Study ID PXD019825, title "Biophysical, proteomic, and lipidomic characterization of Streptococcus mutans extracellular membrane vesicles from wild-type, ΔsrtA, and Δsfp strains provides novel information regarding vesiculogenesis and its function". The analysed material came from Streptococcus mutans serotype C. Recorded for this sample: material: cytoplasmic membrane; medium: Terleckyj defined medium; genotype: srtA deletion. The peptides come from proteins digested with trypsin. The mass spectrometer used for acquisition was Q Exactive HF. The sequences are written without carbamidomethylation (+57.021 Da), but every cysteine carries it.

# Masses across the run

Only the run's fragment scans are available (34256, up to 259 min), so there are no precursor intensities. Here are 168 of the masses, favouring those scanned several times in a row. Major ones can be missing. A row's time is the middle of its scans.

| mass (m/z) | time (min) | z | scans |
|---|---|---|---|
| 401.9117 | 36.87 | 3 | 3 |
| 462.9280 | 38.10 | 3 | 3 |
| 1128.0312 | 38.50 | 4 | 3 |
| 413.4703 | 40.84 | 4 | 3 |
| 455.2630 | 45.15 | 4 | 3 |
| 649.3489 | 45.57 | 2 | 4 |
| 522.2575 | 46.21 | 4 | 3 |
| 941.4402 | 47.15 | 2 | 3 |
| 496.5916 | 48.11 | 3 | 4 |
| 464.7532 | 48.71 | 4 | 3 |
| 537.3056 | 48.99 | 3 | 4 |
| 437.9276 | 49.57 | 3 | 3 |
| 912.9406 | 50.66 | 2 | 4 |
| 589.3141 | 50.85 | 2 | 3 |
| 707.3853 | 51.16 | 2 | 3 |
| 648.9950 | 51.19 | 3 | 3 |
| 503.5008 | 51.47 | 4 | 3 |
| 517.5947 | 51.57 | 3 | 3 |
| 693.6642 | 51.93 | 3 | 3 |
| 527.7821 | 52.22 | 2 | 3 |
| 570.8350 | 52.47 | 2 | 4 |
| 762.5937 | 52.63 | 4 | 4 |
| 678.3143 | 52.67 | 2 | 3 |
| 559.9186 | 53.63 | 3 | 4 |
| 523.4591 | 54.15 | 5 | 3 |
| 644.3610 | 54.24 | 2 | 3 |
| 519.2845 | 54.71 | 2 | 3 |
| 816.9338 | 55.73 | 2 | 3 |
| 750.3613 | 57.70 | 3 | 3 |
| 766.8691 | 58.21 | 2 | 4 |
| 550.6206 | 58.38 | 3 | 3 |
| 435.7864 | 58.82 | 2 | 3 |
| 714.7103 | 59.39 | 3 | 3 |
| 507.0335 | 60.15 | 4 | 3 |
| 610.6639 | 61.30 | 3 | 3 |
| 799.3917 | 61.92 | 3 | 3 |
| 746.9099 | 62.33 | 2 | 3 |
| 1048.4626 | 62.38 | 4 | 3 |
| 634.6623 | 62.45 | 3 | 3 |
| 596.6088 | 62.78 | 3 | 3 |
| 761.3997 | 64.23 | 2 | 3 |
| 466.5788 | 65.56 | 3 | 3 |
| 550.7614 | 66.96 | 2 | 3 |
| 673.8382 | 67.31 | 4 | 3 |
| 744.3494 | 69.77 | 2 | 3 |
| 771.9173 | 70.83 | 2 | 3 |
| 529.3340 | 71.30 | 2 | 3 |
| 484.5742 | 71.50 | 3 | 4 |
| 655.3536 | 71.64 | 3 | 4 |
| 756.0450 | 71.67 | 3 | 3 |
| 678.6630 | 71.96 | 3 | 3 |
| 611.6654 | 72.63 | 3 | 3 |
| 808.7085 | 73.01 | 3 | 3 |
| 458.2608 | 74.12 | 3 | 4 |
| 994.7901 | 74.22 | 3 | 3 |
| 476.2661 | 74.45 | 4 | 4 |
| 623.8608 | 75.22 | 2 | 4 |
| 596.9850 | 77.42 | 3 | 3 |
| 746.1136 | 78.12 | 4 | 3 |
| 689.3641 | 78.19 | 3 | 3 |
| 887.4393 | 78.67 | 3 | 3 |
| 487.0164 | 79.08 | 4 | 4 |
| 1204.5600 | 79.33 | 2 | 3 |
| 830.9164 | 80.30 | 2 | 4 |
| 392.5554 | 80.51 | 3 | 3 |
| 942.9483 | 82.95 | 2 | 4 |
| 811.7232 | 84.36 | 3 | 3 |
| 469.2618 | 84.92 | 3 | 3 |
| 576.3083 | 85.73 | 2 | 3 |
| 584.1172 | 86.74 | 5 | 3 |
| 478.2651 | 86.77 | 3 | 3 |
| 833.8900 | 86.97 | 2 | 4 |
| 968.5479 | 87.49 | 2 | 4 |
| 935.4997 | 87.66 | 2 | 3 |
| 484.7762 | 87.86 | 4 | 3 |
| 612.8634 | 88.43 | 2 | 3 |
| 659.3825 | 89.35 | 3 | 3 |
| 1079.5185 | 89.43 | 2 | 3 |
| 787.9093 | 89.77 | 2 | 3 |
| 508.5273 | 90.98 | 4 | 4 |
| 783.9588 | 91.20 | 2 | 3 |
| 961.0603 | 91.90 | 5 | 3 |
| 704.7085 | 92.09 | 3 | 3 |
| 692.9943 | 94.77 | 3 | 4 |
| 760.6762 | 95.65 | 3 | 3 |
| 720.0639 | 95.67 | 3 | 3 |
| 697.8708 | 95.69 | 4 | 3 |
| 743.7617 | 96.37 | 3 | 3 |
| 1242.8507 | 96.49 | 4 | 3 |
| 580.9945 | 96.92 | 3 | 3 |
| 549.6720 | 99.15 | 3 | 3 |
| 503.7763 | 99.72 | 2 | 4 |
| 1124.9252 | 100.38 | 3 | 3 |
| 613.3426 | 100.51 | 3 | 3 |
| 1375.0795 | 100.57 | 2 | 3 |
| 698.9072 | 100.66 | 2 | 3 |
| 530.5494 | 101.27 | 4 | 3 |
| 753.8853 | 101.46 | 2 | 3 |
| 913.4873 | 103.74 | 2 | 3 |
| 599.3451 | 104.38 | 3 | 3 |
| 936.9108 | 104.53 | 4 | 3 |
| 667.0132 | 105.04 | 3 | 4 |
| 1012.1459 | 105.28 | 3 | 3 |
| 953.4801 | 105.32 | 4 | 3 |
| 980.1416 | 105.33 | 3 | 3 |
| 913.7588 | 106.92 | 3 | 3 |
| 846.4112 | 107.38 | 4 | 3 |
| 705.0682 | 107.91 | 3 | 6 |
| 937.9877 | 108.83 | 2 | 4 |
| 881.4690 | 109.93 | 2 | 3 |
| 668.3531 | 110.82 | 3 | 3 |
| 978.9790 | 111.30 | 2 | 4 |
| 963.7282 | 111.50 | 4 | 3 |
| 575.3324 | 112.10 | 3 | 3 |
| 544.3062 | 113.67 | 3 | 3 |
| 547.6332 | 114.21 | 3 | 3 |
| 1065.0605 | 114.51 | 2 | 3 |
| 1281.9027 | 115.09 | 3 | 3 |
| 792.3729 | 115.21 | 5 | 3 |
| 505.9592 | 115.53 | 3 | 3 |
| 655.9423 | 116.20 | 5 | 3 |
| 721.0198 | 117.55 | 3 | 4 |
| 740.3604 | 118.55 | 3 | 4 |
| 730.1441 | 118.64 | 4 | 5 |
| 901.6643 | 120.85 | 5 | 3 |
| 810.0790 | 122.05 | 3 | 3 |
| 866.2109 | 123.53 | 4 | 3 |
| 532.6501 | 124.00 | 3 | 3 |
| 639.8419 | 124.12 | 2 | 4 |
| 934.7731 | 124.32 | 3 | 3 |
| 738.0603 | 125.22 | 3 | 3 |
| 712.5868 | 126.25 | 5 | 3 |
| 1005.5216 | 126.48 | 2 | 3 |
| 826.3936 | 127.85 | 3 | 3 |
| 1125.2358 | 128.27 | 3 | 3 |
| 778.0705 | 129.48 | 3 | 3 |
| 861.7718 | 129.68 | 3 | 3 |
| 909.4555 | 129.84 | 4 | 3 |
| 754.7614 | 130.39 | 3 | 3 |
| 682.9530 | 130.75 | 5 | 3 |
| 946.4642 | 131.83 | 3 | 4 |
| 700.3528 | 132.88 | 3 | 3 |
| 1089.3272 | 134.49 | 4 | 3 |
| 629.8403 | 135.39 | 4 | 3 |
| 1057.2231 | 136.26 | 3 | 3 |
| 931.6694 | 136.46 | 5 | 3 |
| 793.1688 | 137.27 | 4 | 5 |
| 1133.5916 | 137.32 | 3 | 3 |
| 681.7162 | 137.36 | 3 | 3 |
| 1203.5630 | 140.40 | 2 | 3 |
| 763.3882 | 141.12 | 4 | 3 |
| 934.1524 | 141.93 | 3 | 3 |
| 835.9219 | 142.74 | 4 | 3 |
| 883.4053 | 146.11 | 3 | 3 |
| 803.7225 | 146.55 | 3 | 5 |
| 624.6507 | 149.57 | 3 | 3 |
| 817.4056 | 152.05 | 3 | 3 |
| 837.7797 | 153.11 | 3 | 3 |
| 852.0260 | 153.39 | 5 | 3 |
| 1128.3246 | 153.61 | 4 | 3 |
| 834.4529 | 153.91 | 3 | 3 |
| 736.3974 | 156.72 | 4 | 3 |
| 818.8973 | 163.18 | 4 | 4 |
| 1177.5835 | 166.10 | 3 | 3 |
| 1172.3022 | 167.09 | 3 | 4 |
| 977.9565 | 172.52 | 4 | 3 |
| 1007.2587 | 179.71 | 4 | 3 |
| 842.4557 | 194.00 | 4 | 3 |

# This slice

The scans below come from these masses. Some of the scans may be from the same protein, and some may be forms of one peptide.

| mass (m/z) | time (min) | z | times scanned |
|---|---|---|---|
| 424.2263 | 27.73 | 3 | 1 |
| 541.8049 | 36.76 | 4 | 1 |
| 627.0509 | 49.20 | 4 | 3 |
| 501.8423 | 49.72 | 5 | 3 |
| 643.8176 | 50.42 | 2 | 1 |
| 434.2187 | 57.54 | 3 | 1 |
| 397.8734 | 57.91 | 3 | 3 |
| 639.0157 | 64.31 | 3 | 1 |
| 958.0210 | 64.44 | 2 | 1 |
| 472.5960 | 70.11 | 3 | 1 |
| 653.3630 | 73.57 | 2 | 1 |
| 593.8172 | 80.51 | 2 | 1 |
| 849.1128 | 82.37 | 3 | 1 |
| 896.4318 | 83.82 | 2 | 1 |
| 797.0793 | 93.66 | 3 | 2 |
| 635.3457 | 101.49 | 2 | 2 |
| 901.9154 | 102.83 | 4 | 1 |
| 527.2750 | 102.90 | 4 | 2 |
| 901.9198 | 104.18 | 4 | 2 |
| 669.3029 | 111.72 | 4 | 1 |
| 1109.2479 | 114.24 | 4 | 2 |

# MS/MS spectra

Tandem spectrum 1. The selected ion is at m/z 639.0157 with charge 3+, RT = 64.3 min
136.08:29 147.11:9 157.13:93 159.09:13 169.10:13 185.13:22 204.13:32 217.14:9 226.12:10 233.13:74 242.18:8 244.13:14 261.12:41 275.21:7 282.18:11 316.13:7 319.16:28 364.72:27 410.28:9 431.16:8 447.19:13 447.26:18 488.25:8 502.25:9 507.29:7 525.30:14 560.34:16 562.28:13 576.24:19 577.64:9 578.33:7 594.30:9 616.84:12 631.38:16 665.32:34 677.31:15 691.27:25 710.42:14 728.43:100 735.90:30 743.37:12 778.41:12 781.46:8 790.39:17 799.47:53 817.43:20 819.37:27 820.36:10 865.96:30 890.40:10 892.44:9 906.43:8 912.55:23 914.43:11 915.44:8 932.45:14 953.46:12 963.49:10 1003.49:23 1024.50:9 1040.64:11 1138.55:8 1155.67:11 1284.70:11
Rank 1: ALPYWEDKIAPALKDGK
Estimated probability: 0.99
What each peak is: 136.08 [immonium Y] | 147.11 [y1] | 157.13 [a2] | 159.09 [immonium W] | 169.10 [int. AP] | 185.13 [b2] | 204.13 [y2] | 233.13 [int. PY-CO] | 242.18 [int. KI] | 244.13 [int. DK] | 261.12 [int. PY] | 282.18 [b3] | 316.13 [int. WE] | 319.16 [y3] | 364.72 [y7²⁺] | 410.28 [int. KIAP] | 431.16 [int. WED] | 502.25 [b8²⁺] | 525.30 [int. PALKD] | 560.34 [y5] | 576.24 [int. PYWE] | 577.64 [y15³⁺] | 631.38 [y6] | 691.27 [int. PYWED] | 710.42 [y7-H2O] | 728.43 [y7] | 735.90 [y13²⁺] | 781.46 [y8-H2O] | 799.47 [y8] | 817.43 [y14²⁺] | 819.37 [int. PYWEDK] | 865.96 [y15²⁺] | 912.55 [y9] | 1003.49 [b8] | 1040.64 [y10] | 1155.67 [y11] | 1284.70 [y12]
Probable second peptide in the scan: HIVEDALNAYINGDDKK (3+), giving 275.21 [y2] | 562.28 [y5] | 665.32 [b6] | 778.41 [b7] | 963.49 [b9]

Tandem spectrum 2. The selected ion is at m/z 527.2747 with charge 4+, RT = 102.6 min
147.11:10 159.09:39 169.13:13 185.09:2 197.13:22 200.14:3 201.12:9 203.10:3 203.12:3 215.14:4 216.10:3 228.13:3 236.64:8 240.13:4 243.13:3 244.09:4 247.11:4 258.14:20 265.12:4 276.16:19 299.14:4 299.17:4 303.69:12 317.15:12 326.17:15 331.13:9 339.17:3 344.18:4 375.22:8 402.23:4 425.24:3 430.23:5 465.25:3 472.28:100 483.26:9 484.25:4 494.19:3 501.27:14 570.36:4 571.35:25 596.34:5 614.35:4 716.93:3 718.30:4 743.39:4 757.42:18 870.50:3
Rank 1: TTNLALEYSDQLWVPVEK
Estimated probability: 0.99
What each peak is: 147.11 [y1] | 159.09 [immonium W] | 169.13 [int. VP-CO] | 185.09 [b2-H2O] | 197.13 [int. VP] | 200.14 [int. NL-CO] | 203.10 [b2] | 215.14 [int. LE-CO] | 216.10 [int. TN] | 228.13 [int. NL] | 236.64 [y4²⁺] | 243.13 [int. LE] | 244.09 [int. DQ] | 258.14 [y2-H2O] | 276.16 [y2] | 299.14 [b3-H2O] | 299.17 [int. NLA] | 317.15 [b3] | 326.17 [int. PVE] | 331.13 [int. SDQ] | 375.22 [y3] | 402.23 [a4] | 425.24 [int. VPVE] | 430.23 [b4] | 472.28 [y4] | 483.26 [b5-H2O] | 494.19 [int. YSDQ] | 501.27 [b5] | 571.35 [y5] | 596.34 [b6-H2O] | 614.35 [b6] | 743.39 [b7] | 757.42 [y6]

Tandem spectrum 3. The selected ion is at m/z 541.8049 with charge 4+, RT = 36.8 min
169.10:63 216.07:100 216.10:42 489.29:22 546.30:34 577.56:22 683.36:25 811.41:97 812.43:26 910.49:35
Rank 1: IAPALKDGKNVFVGAHGNSIR
Estimated probability: 0.90
What each peak is: 169.10 [int. AP] | 489.29 [y4] | 546.30 [y5] | 683.36 [y6] | 811.41 [y8] | 910.49 [y9]

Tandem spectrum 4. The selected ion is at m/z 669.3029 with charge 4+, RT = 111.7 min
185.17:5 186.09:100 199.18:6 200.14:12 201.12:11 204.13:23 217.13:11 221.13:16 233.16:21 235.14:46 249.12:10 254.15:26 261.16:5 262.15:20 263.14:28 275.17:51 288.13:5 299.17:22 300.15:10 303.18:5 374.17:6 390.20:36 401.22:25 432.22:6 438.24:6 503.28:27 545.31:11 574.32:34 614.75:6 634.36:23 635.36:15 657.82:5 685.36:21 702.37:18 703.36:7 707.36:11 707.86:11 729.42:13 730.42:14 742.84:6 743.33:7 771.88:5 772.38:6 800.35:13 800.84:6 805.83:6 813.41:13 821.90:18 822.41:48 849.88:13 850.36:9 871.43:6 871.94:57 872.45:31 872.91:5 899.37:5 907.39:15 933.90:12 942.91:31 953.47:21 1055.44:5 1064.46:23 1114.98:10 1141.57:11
Rank 1: ANLFTGWADVDLSEEGTQQAIDAGK with a calcium ion in place of two protons (+37.947 Da) (unlocalised)
Estimated probability: 0.90
What each peak is: 186.09 [b2] | 201.12 [int. LS] | 204.13 [y2] | 221.13 [int. FT-CO] | 233.16 [int. LF-CO] | 249.12 [int. FT] | 261.16 [int. LF] | 275.17 [y3] | 299.17 [b3] | 300.15 [int. AID] | 390.20 [y4] | 503.28 [y5] | 574.32 [y6] | 685.36 [y7-NH3] | 702.37 [y7] | 742.84 [y14²⁺] | 772.38 [b7-H2O] | 800.35 [y15²⁺] | 813.41 [y8-NH3] | 849.88 [y16²⁺] | 907.39 [y17²⁺] | 933.90 [y18-H2O²⁺] | 942.91 [y18²⁺] | 1055.44 [y20-H2O²⁺] | 1064.46 [y20²⁺] | 1114.98 [y21²⁺]

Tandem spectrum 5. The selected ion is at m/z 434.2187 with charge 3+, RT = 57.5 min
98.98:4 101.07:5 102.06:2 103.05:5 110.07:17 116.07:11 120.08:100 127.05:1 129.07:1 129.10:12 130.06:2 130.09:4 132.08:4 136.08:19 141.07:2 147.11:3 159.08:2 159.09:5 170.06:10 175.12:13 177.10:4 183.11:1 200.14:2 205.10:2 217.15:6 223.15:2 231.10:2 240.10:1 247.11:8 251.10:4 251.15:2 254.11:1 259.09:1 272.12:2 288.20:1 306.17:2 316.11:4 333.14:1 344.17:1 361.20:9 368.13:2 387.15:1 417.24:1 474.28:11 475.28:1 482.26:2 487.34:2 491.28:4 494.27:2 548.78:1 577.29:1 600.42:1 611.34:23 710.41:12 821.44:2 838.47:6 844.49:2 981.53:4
Rank 1: FGDE[+14.0157]QVHIWR
Estimated probability: 0.90
What each peak is: 101.07 [immonium Q] | 110.07 [immonium H] | 120.08 [immonium F] | 159.09 [immonium W] | 175.12 [y1] | 177.10 [a2] | 205.10 [b2] | 223.15 [int. HI-CO] | 231.10 [int. DE[+14.0157]-CO] | 251.15 [int. HI] | 254.11 [int. E[+14.0157]Q-H2O] | 259.09 [int. DE[+14.0157]] | 272.12 [int. E[+14.0157]Q] | 306.17 [y4²⁺] | 316.11 [int. GDE[+14.0157]] | 344.17 [y2-NH3] | 361.20 [y2] | 387.15 [int. DE[+14.0157]Q] | 474.28 [y3] | 482.26 [y7-H2O²⁺] | 548.78 [y8²⁺] | 577.29 [y9²⁺] | 611.34 [y4] | 710.41 [y5] | 821.44 [y6-NH3] | 838.47 [y6] | 981.53 [y7]

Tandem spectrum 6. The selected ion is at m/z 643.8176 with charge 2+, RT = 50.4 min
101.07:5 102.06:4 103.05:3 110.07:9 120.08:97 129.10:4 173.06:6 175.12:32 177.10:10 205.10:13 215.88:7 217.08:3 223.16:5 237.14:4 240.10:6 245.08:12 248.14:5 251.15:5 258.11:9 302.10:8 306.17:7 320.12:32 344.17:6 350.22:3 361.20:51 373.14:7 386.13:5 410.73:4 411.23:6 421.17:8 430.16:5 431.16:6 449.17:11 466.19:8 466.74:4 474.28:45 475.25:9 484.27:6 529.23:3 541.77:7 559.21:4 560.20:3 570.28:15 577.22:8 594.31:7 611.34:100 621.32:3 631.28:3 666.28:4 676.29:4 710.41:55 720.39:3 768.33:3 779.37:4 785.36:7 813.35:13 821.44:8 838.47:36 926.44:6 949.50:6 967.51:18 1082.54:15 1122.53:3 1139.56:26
Relative to scan 5, this peptide measures about 14.01 Da lighter. The peaks in common include that scan's b2, y1, y2, y3, y4, y5 and y6. Shifted by that mass, divided by the ion's charge: that scan's y7 to 967.51, y8²⁺ to 541.77, y9²⁺ to 570.28.
Rank 1: FGDEQVHIWR
Estimated probability: 0.99
What each peak is: 101.07 [immonium Q] | 102.06 [immonium E] | 110.07 [immonium H] | 120.08 [immonium F] | 173.06 [int. GD] | 175.12 [y1] | 177.10 [a2] | 205.10 [b2] | 217.08 [int. DE-CO] | 223.16 [int. HI-CO] | 237.14 [int. VH] | 240.10 [int. EQ-H2O] | 245.08 [int. DE] | 251.15 [int. HI] | 258.11 [int. EQ] | 302.10 [int. GDE] | 320.12 [b3] | 344.17 [y2-NH3] | 350.22 [int. VHI] | 361.20 [y2] | 373.14 [int. DEQ] | 411.23 [y6-NH3²⁺] | 421.17 [a4] | 430.16 [int. GDEQ] | 431.16 [b4-H2O] | 449.17 [b4] | 474.28 [y3] | 475.25 [y7-H2O²⁺] | 541.77 [y8²⁺] | 559.21 [b5-H2O] | 560.20 [b5-NH3] | 570.28 [y9²⁺] | 577.22 [b5] | 594.31 [y4-NH3] | 611.34 [y4] | 676.29 [b6] | 710.41 [y5] | 785.36 [a7] | 813.35 [b7] | 821.44 [y6-NH3] | 838.47 [y6] | 926.44 [b8] | 949.50 [y7-H2O] | 967.51 [y7] | 1082.54 [y8] | 1122.53 [y9-NH3] | 1139.56 [y9]

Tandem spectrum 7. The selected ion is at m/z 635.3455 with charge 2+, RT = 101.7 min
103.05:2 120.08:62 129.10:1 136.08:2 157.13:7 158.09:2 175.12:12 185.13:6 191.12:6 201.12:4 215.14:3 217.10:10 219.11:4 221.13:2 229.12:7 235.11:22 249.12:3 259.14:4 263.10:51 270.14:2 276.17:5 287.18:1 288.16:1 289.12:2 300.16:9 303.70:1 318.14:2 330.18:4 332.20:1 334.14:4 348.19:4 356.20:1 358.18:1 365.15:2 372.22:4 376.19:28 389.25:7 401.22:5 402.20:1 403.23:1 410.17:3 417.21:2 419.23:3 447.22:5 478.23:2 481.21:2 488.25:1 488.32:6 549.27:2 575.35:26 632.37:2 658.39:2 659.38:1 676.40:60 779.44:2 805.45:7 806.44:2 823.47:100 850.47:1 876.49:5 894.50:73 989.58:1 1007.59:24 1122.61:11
Rank 1: FDLAFTSVLTR
Estimated probability: 0.99
What each peak is: 120.08 [immonium F] | 157.13 [int. LA-CO] | 158.09 [y1-NH3] | 175.12 [y1] | 185.13 [int. LA] | 191.12 [int. AF-CO] | 201.12 [int. DL-CO] | 215.14 [int. LT] | 219.11 [int. AF] | 221.13 [int. FT-CO] | 229.12 [int. DL] | 235.11 [a2] | 249.12 [int. FT] | 259.14 [y2-NH3] | 263.10 [b2] | 270.14 [int. TSV-H2O] | 276.17 [y2] | 288.16 [int. TSV] | 300.16 [int. DLA] | 332.20 [int. LAF] | 348.19 [a3] | 358.18 [b3-H2O] | 372.22 [y3-NH3] | 376.19 [b3] | 389.25 [y3] | 403.23 [y7-H2O²⁺] | 419.23 [a4] | 447.22 [b4] | 488.32 [y4] | 575.35 [y5] | 658.39 [y6-H2O] | 676.40 [y6] | 805.45 [y7-H2O] | 806.44 [y7-NH3] | 823.47 [y7] | 876.49 [y8-H2O] | 894.50 [y8] | 989.58 [y9-H2O] | 1007.59 [y9] | 1122.61 [y10]

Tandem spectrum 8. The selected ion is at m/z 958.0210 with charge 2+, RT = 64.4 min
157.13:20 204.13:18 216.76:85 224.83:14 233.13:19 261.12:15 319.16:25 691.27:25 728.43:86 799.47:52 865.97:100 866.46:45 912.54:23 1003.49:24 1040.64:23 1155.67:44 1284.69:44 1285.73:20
The same neutral mass as scan 1, at another charge and at about the same time. The peaks in common include that scan's y3, y7, y8, y9, y10, y11, y12 and y15²⁺.
Rank 1: ALPYWEDKIAPALKDGK
Estimated probability: 0.99
What each peak is: 157.13 [a2] | 204.13 [y2] | 233.13 [int. PY-CO] | 261.12 [int. PY] | 319.16 [y3] | 691.27 [int. PYWED] | 728.43 [y7] | 799.47 [y8] | 865.97 [y15²⁺] | 912.54 [y9] | 1003.49 [b8] | 1040.64 [y10] | 1155.67 [y11] | 1284.69 [y12]

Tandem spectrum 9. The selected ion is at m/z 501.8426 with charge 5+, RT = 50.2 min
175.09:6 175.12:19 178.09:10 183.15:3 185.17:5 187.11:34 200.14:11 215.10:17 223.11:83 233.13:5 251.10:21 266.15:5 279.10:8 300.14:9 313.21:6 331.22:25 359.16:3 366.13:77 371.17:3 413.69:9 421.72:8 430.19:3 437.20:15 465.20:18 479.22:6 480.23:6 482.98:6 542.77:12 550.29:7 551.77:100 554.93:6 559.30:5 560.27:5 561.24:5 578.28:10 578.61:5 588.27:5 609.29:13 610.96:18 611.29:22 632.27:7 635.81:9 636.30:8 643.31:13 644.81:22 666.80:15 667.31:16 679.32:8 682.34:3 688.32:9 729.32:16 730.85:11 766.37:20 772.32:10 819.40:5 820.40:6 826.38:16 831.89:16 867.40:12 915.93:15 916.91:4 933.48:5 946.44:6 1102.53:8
Rank 1: SYDVLPPAMAKDDPYSAHTDRR
Estimated probability: 0.99
What each peak is: 175.12 [y1] | 187.11 [int. DV-CO] | 200.14 [int. AK] | 215.10 [int. DV] | 223.11 [a2] | 251.10 [b2] | 266.15 [int. PPA] | 279.10 [int. YD] | 300.14 [int. PAM] | 313.21 [y2-H2O] | 331.22 [y2] | 359.16 [int. KDD] | 366.13 [b3] | 371.17 [int. PAMA] | 421.72 [y7²⁺] | 430.19 [int. AKDD] | 437.20 [a4] | 465.20 [b4] | 542.77 [y9-H2O²⁺] | 550.29 [a5] | 551.77 [y9²⁺] | 554.93 [y14³⁺] | 560.27 [b5-H2O] | 578.28 [b5] | 578.61 [y15³⁺] | 609.29 [y10²⁺] | 610.96 [y16³⁺] | 611.29 [y16³⁺ isotope] | 635.81 [b12-H2O²⁺] | 636.30 [b12-NH3²⁺] | 643.31 [y17³⁺] | 666.80 [y11²⁺] | 667.31 [y11²⁺ isotope] | 730.85 [y12²⁺] | 766.37 [y13²⁺] | 831.89 [y14²⁺] | 867.40 [y15²⁺] | 915.93 [y16²⁺] | 1102.53 [y9]

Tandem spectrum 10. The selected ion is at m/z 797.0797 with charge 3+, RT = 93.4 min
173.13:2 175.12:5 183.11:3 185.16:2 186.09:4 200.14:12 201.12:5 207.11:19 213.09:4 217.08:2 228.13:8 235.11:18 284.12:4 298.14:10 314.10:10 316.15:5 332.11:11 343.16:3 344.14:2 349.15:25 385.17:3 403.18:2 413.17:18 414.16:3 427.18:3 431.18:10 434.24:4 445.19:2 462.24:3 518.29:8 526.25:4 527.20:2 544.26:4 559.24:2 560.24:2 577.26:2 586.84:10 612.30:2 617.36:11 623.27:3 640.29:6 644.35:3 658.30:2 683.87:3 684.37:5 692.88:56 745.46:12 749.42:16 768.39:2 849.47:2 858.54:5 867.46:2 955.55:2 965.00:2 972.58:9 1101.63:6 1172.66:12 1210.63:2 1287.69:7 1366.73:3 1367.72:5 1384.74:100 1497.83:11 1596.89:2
Rank 1: YANLDDTVIPDAENLKVTLER
Estimated probability: 0.99
What each peak is: 173.13 [int. TV-CO] | 175.12 [y1] | 183.11 [int. TV-H2O] | 186.09 [int. AN] | 200.14 [int. NL-CO] | 201.12 [int. TV] | 207.11 [a2] | 213.09 [int. PD] | 217.08 [int. DT] | 228.13 [int. NL] | 235.11 [b2] | 284.12 [int. PDA] | 298.14 [int. DTV-H2O] | 314.10 [int. DDT-H2O] | 316.15 [int. DTV] | 332.11 [int. DDT] | 343.16 [int. NLD] | 344.14 [int. LDD] | 349.15 [b3] | 413.17 [int. PDAE] | 431.18 [int. DDTV] | 434.24 [a4] | 445.19 [int. LDDT] | 462.24 [b4] | 518.29 [y4] | 560.24 [b5-NH3] | 577.26 [b5] | 586.84 [y10²⁺] | 617.36 [y5] | 640.29 [int. PDAENL] | 644.35 [y11²⁺] | 683.87 [y12-H2O²⁺] | 684.37 [y12-NH3²⁺] | 692.88 [y12²⁺] | 745.46 [y6] | 749.42 [y13²⁺] | 849.47 [y15²⁺] | 858.54 [y7] | 955.55 [y8-NH3] | 972.58 [y8] | 1101.63 [y9] | 1172.66 [y10] | 1287.69 [y11] | 1366.73 [y12-H2O] | 1367.72 [y12-NH3] | 1384.74 [y12] | 1497.83 [y13] | 1596.89 [y14]

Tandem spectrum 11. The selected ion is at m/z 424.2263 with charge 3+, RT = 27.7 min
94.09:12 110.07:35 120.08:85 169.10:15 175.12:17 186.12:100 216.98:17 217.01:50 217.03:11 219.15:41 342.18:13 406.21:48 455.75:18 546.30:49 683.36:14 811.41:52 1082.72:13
Relative to scan 3, the neutral mass is about 893.53 Da lighter. Recurring here: scan 3's y5, y6 and y8.
Rank 1: NVFVGAHGNSIR
Estimated probability: 0.90
What each peak is: 110.07 [immonium H] | 120.08 [immonium F] | 175.12 [y1] | 186.12 [a2] | 342.18 [y6²⁺] | 406.21 [y8²⁺] | 455.75 [y9²⁺] | 546.30 [y5] | 683.36 [y6] | 811.41 [y8]

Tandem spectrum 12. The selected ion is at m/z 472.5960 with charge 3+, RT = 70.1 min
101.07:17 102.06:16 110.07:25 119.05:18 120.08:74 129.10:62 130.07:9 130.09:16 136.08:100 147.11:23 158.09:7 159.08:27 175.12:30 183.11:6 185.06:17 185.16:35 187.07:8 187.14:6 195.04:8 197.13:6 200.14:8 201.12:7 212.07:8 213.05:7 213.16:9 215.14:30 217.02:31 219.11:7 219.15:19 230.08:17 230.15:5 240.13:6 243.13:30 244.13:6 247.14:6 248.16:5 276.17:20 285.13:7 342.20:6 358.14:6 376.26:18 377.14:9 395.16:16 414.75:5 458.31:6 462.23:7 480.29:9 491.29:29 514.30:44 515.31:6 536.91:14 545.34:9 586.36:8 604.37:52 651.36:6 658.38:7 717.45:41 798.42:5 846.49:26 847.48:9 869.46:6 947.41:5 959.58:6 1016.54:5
Rank 1: DNQVLEILDKTK
Estimated probability: 0.99
What each peak is: 101.07 [immonium Q] | 102.06 [immonium E] | 129.10 [y1-H2O] | 130.09 [y1-NH3] | 147.11 [y1] | 212.07 [b2-H2O] | 213.05 [b2-NH3] | 230.08 [b2] | 230.15 [y2-H2O] | 248.16 [y2] | 342.20 [int. VLE] | 358.14 [b3] | 376.26 [y3] | 414.75 [y7-H2O²⁺] | 480.29 [y8²⁺] | 491.29 [y4] | 586.36 [y5-H2O] | 604.37 [y5] | 717.45 [y6] | 846.49 [y7] | 959.58 [y8]

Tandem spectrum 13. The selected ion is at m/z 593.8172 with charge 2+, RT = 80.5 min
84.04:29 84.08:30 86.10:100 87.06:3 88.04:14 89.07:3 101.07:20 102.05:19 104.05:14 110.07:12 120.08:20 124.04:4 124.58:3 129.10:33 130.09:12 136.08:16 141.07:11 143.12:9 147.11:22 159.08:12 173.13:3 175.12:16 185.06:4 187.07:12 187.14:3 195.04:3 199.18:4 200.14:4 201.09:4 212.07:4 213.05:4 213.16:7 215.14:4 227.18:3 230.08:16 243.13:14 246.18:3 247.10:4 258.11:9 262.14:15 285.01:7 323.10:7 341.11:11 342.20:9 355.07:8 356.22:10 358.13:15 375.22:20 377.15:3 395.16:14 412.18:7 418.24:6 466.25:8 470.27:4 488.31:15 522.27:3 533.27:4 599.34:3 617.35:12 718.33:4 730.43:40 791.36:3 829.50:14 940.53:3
Relative to scan 12, this peptide measures about 229.15 Da lighter. The peaks in common include that scan's b2, b3 and y1. Shifted by that mass: scan 12's y4 to 262.14 (y2 here), y5 to 375.22 (y3 here), y6 to 488.31 (y4 here), y7 to 617.35 (y5 here), y8 to 730.43 (y6 here).
Rank 1: DNQVLEILDK
Estimated probability: 0.99
What each peak is: 84.04 [immonium E-H2O] | 84.08 [immonium K-NH3] | 86.10 [immonium L/I] | 87.06 [immonium N] | 88.04 [a1] | 101.07 [immonium Q] | 102.05 [immonium E] | 129.10 [y1-H2O] | 130.09 [y1-NH3] | 147.11 [y1] | 199.18 [int. IL-CO] | 212.07 [b2-H2O] | 213.05 [b2-NH3] | 213.16 [int. VL] | 215.14 [int. LE-CO] | 227.18 [int. IL] | 230.08 [b2] | 243.13 [int. LE] | 262.14 [y2] | 341.11 [b3-NH3] | 342.20 [int. VLE] | 356.22 [int. LEI] | 358.13 [b3] | 375.22 [y3] | 488.31 [y4] | 599.34 [y5-H2O] | 617.35 [y5] | 730.43 [y6] | 829.50 [y7] | 940.53 [y8-NH3]

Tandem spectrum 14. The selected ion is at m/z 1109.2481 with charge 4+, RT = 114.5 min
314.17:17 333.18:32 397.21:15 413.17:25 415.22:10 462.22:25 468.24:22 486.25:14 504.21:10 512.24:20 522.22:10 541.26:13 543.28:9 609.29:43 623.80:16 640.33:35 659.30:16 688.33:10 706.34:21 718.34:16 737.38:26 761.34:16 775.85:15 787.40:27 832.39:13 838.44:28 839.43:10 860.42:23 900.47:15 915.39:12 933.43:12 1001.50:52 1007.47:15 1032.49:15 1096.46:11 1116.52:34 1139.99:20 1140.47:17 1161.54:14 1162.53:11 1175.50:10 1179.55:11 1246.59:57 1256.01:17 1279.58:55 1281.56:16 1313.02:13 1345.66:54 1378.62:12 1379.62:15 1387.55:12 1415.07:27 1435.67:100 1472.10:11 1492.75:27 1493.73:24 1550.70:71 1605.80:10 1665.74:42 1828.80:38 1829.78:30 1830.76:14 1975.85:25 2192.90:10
Rank 1: no reliable match
Some peaks fit a peptide that may have been co-isolated: AIETAGYKPGEEVFLGFDCASSEFYDNGVYDYTKFEGEK (4+), giving 314.17 [b3] | 333.18 [y3] | 415.22 [b4] | 462.22 [y4] | 486.25 [b5] | 543.28 [b6] | 609.29 [y5] | 706.34 [b7] | 737.38 [y6] | 1116.52 [y9] | 1246.59 [b12] | 1279.58 [y10] | 1345.66 [b13] | 1435.67 [y12]

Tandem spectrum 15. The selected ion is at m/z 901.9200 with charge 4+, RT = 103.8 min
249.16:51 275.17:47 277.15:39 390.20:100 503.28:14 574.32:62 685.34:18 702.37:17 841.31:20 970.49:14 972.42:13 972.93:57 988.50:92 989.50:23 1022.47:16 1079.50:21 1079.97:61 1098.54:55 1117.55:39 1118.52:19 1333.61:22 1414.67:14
Relative to scan 4, the neutral mass is about 930.47 Da heavier. Shared peaks include scan 4's y3, y4, y5, y6 and y7.
Rank 1: HGESEWN[+0.9840]KANLFTGWADVDLSEEGTQQAIDAGK
Estimated probability: 0.80
What each peak is: 275.17 [y3] | 390.20 [y4] | 503.28 [y5] | 574.32 [y6] | 685.34 [y7-NH3] | 702.37 [y7] | 841.31 [b7] | 970.49 [y10-H2O] | 972.93 [b17²⁺] | 988.50 [y10] | 1022.47 [b18²⁺] | 1079.97 [b19²⁺] | 1117.55 [y11] | 1333.61 [y13]

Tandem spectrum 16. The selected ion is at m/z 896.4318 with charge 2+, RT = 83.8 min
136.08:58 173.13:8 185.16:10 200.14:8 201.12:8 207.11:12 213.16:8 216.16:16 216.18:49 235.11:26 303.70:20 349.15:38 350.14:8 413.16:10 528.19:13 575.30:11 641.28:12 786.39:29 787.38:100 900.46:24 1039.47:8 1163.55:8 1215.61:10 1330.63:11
Against scan 10, this peptide measures about 597.37 Da lighter. The peaks in common include that scan's b2 and b3. Shifted by that mass: that scan's y10 to 575.30 (y5 here), y12 to 787.38 (y7 here), y13 to 900.46 (y8 here).
Rank 1: YANLDDTVIPDAEN[+0.9840]LK
Estimated probability: 0.80
What each peak is: 136.08 [immonium Y] | 173.13 [int. TV-CO] | 185.16 [int. VI-CO] | 201.12 [int. TV] | 207.11 [a2] | 213.16 [int. VI] | 235.11 [b2] | 349.15 [b3] | 413.16 [int. PDAE] | 528.19 [int. PDAEN[+0.9840]] | 575.30 [y5] | 787.38 [y7] | 900.46 [y8] | 1215.61 [y11] | 1330.63 [y12]

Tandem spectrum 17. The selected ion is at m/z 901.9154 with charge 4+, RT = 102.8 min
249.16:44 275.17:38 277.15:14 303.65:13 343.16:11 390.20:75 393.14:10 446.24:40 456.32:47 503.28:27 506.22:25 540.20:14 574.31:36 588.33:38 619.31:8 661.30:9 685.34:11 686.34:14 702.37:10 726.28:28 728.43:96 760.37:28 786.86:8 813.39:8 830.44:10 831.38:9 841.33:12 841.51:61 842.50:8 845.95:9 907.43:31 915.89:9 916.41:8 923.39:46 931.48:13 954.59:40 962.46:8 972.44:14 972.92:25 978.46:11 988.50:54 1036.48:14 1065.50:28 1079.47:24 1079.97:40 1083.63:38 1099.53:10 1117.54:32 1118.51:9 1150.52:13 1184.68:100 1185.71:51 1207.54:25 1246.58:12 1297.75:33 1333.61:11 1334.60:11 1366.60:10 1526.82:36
Compared with scan 4, the neutral mass is about 930.45 Da heavier. The peaks in common include that scan's y3, y4, y5, y6 and y7.
Rank 1: HGESEWNKAN[+0.9840]LFTGWADVDLSEEGTQQAIDAGK
Estimated probability: 0.55
Alternative assignments: HGESEWN[+0.9840]KANLFTGWADVDLSEEGTQQAIDAGK, 0.35
Too few site-determining ions to place the modification firmly.
What each peak is under the best match: 275.17 [y3] | 390.20 [y4] | 503.28 [y5] | 540.20 [b5] | 574.31 [y6] | 685.34 [y7-NH3] | 702.37 [y7] | 726.28 [b6] | 786.86 [b14²⁺] | 830.44 [y8] | 931.48 [y9] | 972.92 [b17²⁺] | 988.50 [y10] | 1036.48 [y20-H2O²⁺] | 1065.50 [y29³⁺] | 1079.97 [b19²⁺] | 1099.53 [y11-H2O] | 1117.54 [y11] | 1246.58 [y12] | 1333.61 [y13]

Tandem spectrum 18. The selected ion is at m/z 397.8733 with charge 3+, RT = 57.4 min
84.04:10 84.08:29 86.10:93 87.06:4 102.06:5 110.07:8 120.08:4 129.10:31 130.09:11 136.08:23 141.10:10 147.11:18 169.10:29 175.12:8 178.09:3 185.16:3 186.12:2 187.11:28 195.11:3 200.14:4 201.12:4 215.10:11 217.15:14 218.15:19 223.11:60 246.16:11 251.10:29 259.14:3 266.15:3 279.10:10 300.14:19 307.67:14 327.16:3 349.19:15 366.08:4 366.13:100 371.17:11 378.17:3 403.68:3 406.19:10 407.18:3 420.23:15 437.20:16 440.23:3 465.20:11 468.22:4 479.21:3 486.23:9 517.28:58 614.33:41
Against scan 9, this peptide measures about 1313.58 Da lighter. The peaks in common include that scan's b2, b3 and b4. Shifted by that mass, divided by the ion's charge: that scan's y16²⁺ to 259.14 (y5²⁺ here).
Rank 1: SYDVLPPAMAK
Estimated probability: 0.99
What each peak is: 84.08 [immonium K-NH3] | 86.10 [immonium L/I] | 129.10 [y1-H2O] | 130.09 [y1-NH3] | 136.08 [immonium Y] | 141.10 [int. PA-CO] | 147.11 [y1] | 169.10 [int. PA] | 187.11 [int. DV-CO] | 195.11 [int. PP] | 200.14 [y2-H2O] | 201.12 [y2-NH3] | 215.10 [int. DV] | 218.15 [y2] | 223.11 [a2] | 251.10 [b2] | 259.14 [y5²⁺] | 266.15 [int. PPA] | 279.10 [int. YD] | 300.14 [int. PAM] | 307.67 [y6²⁺] | 349.19 [y3] | 366.13 [b3] | 371.17 [int. PAMA] | 420.23 [y4] | 437.20 [a4] | 465.20 [b4] | 468.22 [int. PPAMA] | 517.28 [y5] | 614.33 [y6]

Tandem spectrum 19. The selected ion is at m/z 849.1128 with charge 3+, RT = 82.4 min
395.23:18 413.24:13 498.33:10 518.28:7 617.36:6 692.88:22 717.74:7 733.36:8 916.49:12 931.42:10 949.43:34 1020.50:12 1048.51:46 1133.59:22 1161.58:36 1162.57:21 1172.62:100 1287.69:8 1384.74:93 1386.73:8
Against scan 10, the neutral mass is about 156.10 Da heavier. Shared peaks include scan 10's y4, y5, y11, y12 and y12²⁺. Moved by the same mass: scan 10's b5 to 733.36 (b6 here).
Rank 1: RYANLDDTVIPDAENLKVTLER
Estimated probability: 0.90
What each peak is: 518.28 [y4] | 617.36 [y5] | 692.88 [y12²⁺] | 733.36 [b6] | 931.42 [b8-H2O] | 949.43 [b8] | 1020.50 [a9] | 1048.51 [b9] | 1133.59 [a10] | 1161.58 [b10] | 1287.69 [y11] | 1384.74 [y12]

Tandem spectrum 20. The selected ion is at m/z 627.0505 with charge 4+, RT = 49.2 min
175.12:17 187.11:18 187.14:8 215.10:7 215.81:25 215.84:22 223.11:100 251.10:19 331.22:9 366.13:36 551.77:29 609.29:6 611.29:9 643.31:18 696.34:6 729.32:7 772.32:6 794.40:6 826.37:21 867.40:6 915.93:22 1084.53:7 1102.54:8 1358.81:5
The same neutral mass as scan 9, at another charge. The peaks in common include scan 9's y1, y2, y9, y9²⁺, y10²⁺, y15²⁺, y16²⁺ and y17³⁺.
Rank 1: SYDVLPPAMAKDDPYSAHTDRR
Estimated probability: 0.90
What each peak is: 175.12 [y1] | 187.11 [int. DV-CO] | 215.10 [int. DV] | 223.11 [a2] | 251.10 [b2] | 331.22 [y2] | 366.13 [b3] | 551.77 [y9²⁺] | 609.29 [y10²⁺] | 643.31 [y17³⁺] | 867.40 [y15²⁺] | 915.93 [y16²⁺] | 1084.53 [y9-H2O] | 1102.54 [y9]

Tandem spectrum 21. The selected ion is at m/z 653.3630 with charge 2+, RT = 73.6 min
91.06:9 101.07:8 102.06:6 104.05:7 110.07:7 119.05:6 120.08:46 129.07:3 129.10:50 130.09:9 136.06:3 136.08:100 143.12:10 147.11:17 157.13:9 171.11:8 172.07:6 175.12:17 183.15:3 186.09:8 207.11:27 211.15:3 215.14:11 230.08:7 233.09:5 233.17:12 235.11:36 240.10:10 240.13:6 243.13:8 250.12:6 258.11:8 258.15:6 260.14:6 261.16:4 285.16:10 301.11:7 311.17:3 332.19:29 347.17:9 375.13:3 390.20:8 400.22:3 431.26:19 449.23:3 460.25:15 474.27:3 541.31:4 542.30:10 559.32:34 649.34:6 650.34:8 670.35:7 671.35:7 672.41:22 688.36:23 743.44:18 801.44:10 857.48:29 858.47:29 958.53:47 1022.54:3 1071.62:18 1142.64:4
Rank 1: YALTNALVIGDR
Estimated probability: 0.99
What each peak is: 136.08 [immonium Y] | 143.12 [int. IG-CO] | 171.11 [int. IG] | 175.12 [y1] | 186.09 [int. NA] | 207.11 [a2] | 215.14 [int. LT] | 235.11 [b2] | 347.17 [y3] | 449.23 [b4] | 460.25 [y4] | 541.31 [y5-H2O] | 542.30 [y5-NH3] | 559.32 [y5] | 672.41 [y6] | 743.44 [y7] | 857.48 [y8] | 958.53 [y9] | 1071.62 [y10] | 1142.64 [y11]
Probable second peptide in the scan: MKELFIGNYGLEQVGQK (3+), giving 147.11 [y1] | 260.14 [b2] | 332.19 [y3] | 431.26 [y4] | 649.34 [b5] | 688.36 [y6] | 801.44 [y7] | 858.47 [y8]

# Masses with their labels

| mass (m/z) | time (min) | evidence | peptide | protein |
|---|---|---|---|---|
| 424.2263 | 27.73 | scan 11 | NVFVGAHGNSIR | gpmA |
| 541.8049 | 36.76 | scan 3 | IAPALKDGKNVFVGAHGNSIR | gpmA |
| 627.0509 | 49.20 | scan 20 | SYDVLPPAMAKDDPYSAHTDRR | gpmA |
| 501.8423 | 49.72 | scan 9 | SYDVLPPAMAKDDPYSAHTDRR | gpmA |
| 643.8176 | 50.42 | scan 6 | FGDEQVHIWR | gpmA |
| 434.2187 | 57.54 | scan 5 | FGDE[+14.0157]QVHIWR | gpmA |
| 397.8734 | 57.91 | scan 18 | SYDVLPPAMAK | gpmA |
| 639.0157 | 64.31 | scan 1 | ALPYWEDKIAPALKDGK | gpmA |
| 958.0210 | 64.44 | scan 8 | ALPYWEDKIAPALKDGK | gpmA |
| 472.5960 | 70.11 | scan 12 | DNQVLEILDKTK | Hydrolase (Q8DTQ1) |
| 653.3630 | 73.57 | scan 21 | YALTNALVIGDR | Hydrolase (Q8DTQ1) |
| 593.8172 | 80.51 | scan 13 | DNQVLEILDK | Hydrolase (Q8DTQ1) |
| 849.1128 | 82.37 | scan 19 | RYANLDDTVIPDAENLKVTLER | gpmA |
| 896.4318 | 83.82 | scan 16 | YANLDDTVIPDAEN[+0.9840]LK (uncertain) | gpmA, if the peptide is right |
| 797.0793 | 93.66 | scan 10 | YANLDDTVIPDAENLKVTLER | gpmA |
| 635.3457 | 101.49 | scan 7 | FDLAFTSVLTR | gpmA |
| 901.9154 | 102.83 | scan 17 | HGESEWNKAN[+0.9840]LFTGWADVDLSEEGTQQAIDAGK (site uncertain) | gpmA |
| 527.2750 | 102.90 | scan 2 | TTNLALEYSDQLWVPVEK | gpmA |
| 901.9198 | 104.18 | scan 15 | HGESEWN[+0.9840]KANLFTGWADVDLSEEGTQQAIDAGK (uncertain) | gpmA, if the peptide is right |
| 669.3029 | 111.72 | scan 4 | ANLFTGWADVDLSEEGTQQAIDAGK with a calcium ion in place of two protons (+37.947 Da); the site is not settled | gpmA |
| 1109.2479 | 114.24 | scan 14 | not assigned | - |

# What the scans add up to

- Scans 1, 2, 3, 4, 5, 6, 7, 8, 9, 10, 11, 17, 18, 19 and 20: 12 peptides of 2,3-bisphosphoglycerate-dependent phosphoglycerate mutase (gpmA, P59161). These scans cover residues 9-41, 50-60, 64-81, 105-114 and 116-187 of its 230 residues. Scans 15 and 16 may belong here too.
- Scans 12, 13 and 21: 3 peptides of Hydrolase (SMU_1278c, Q8DTQ1). These scans cover residues 108-119 and 150-161 of its 194 residues.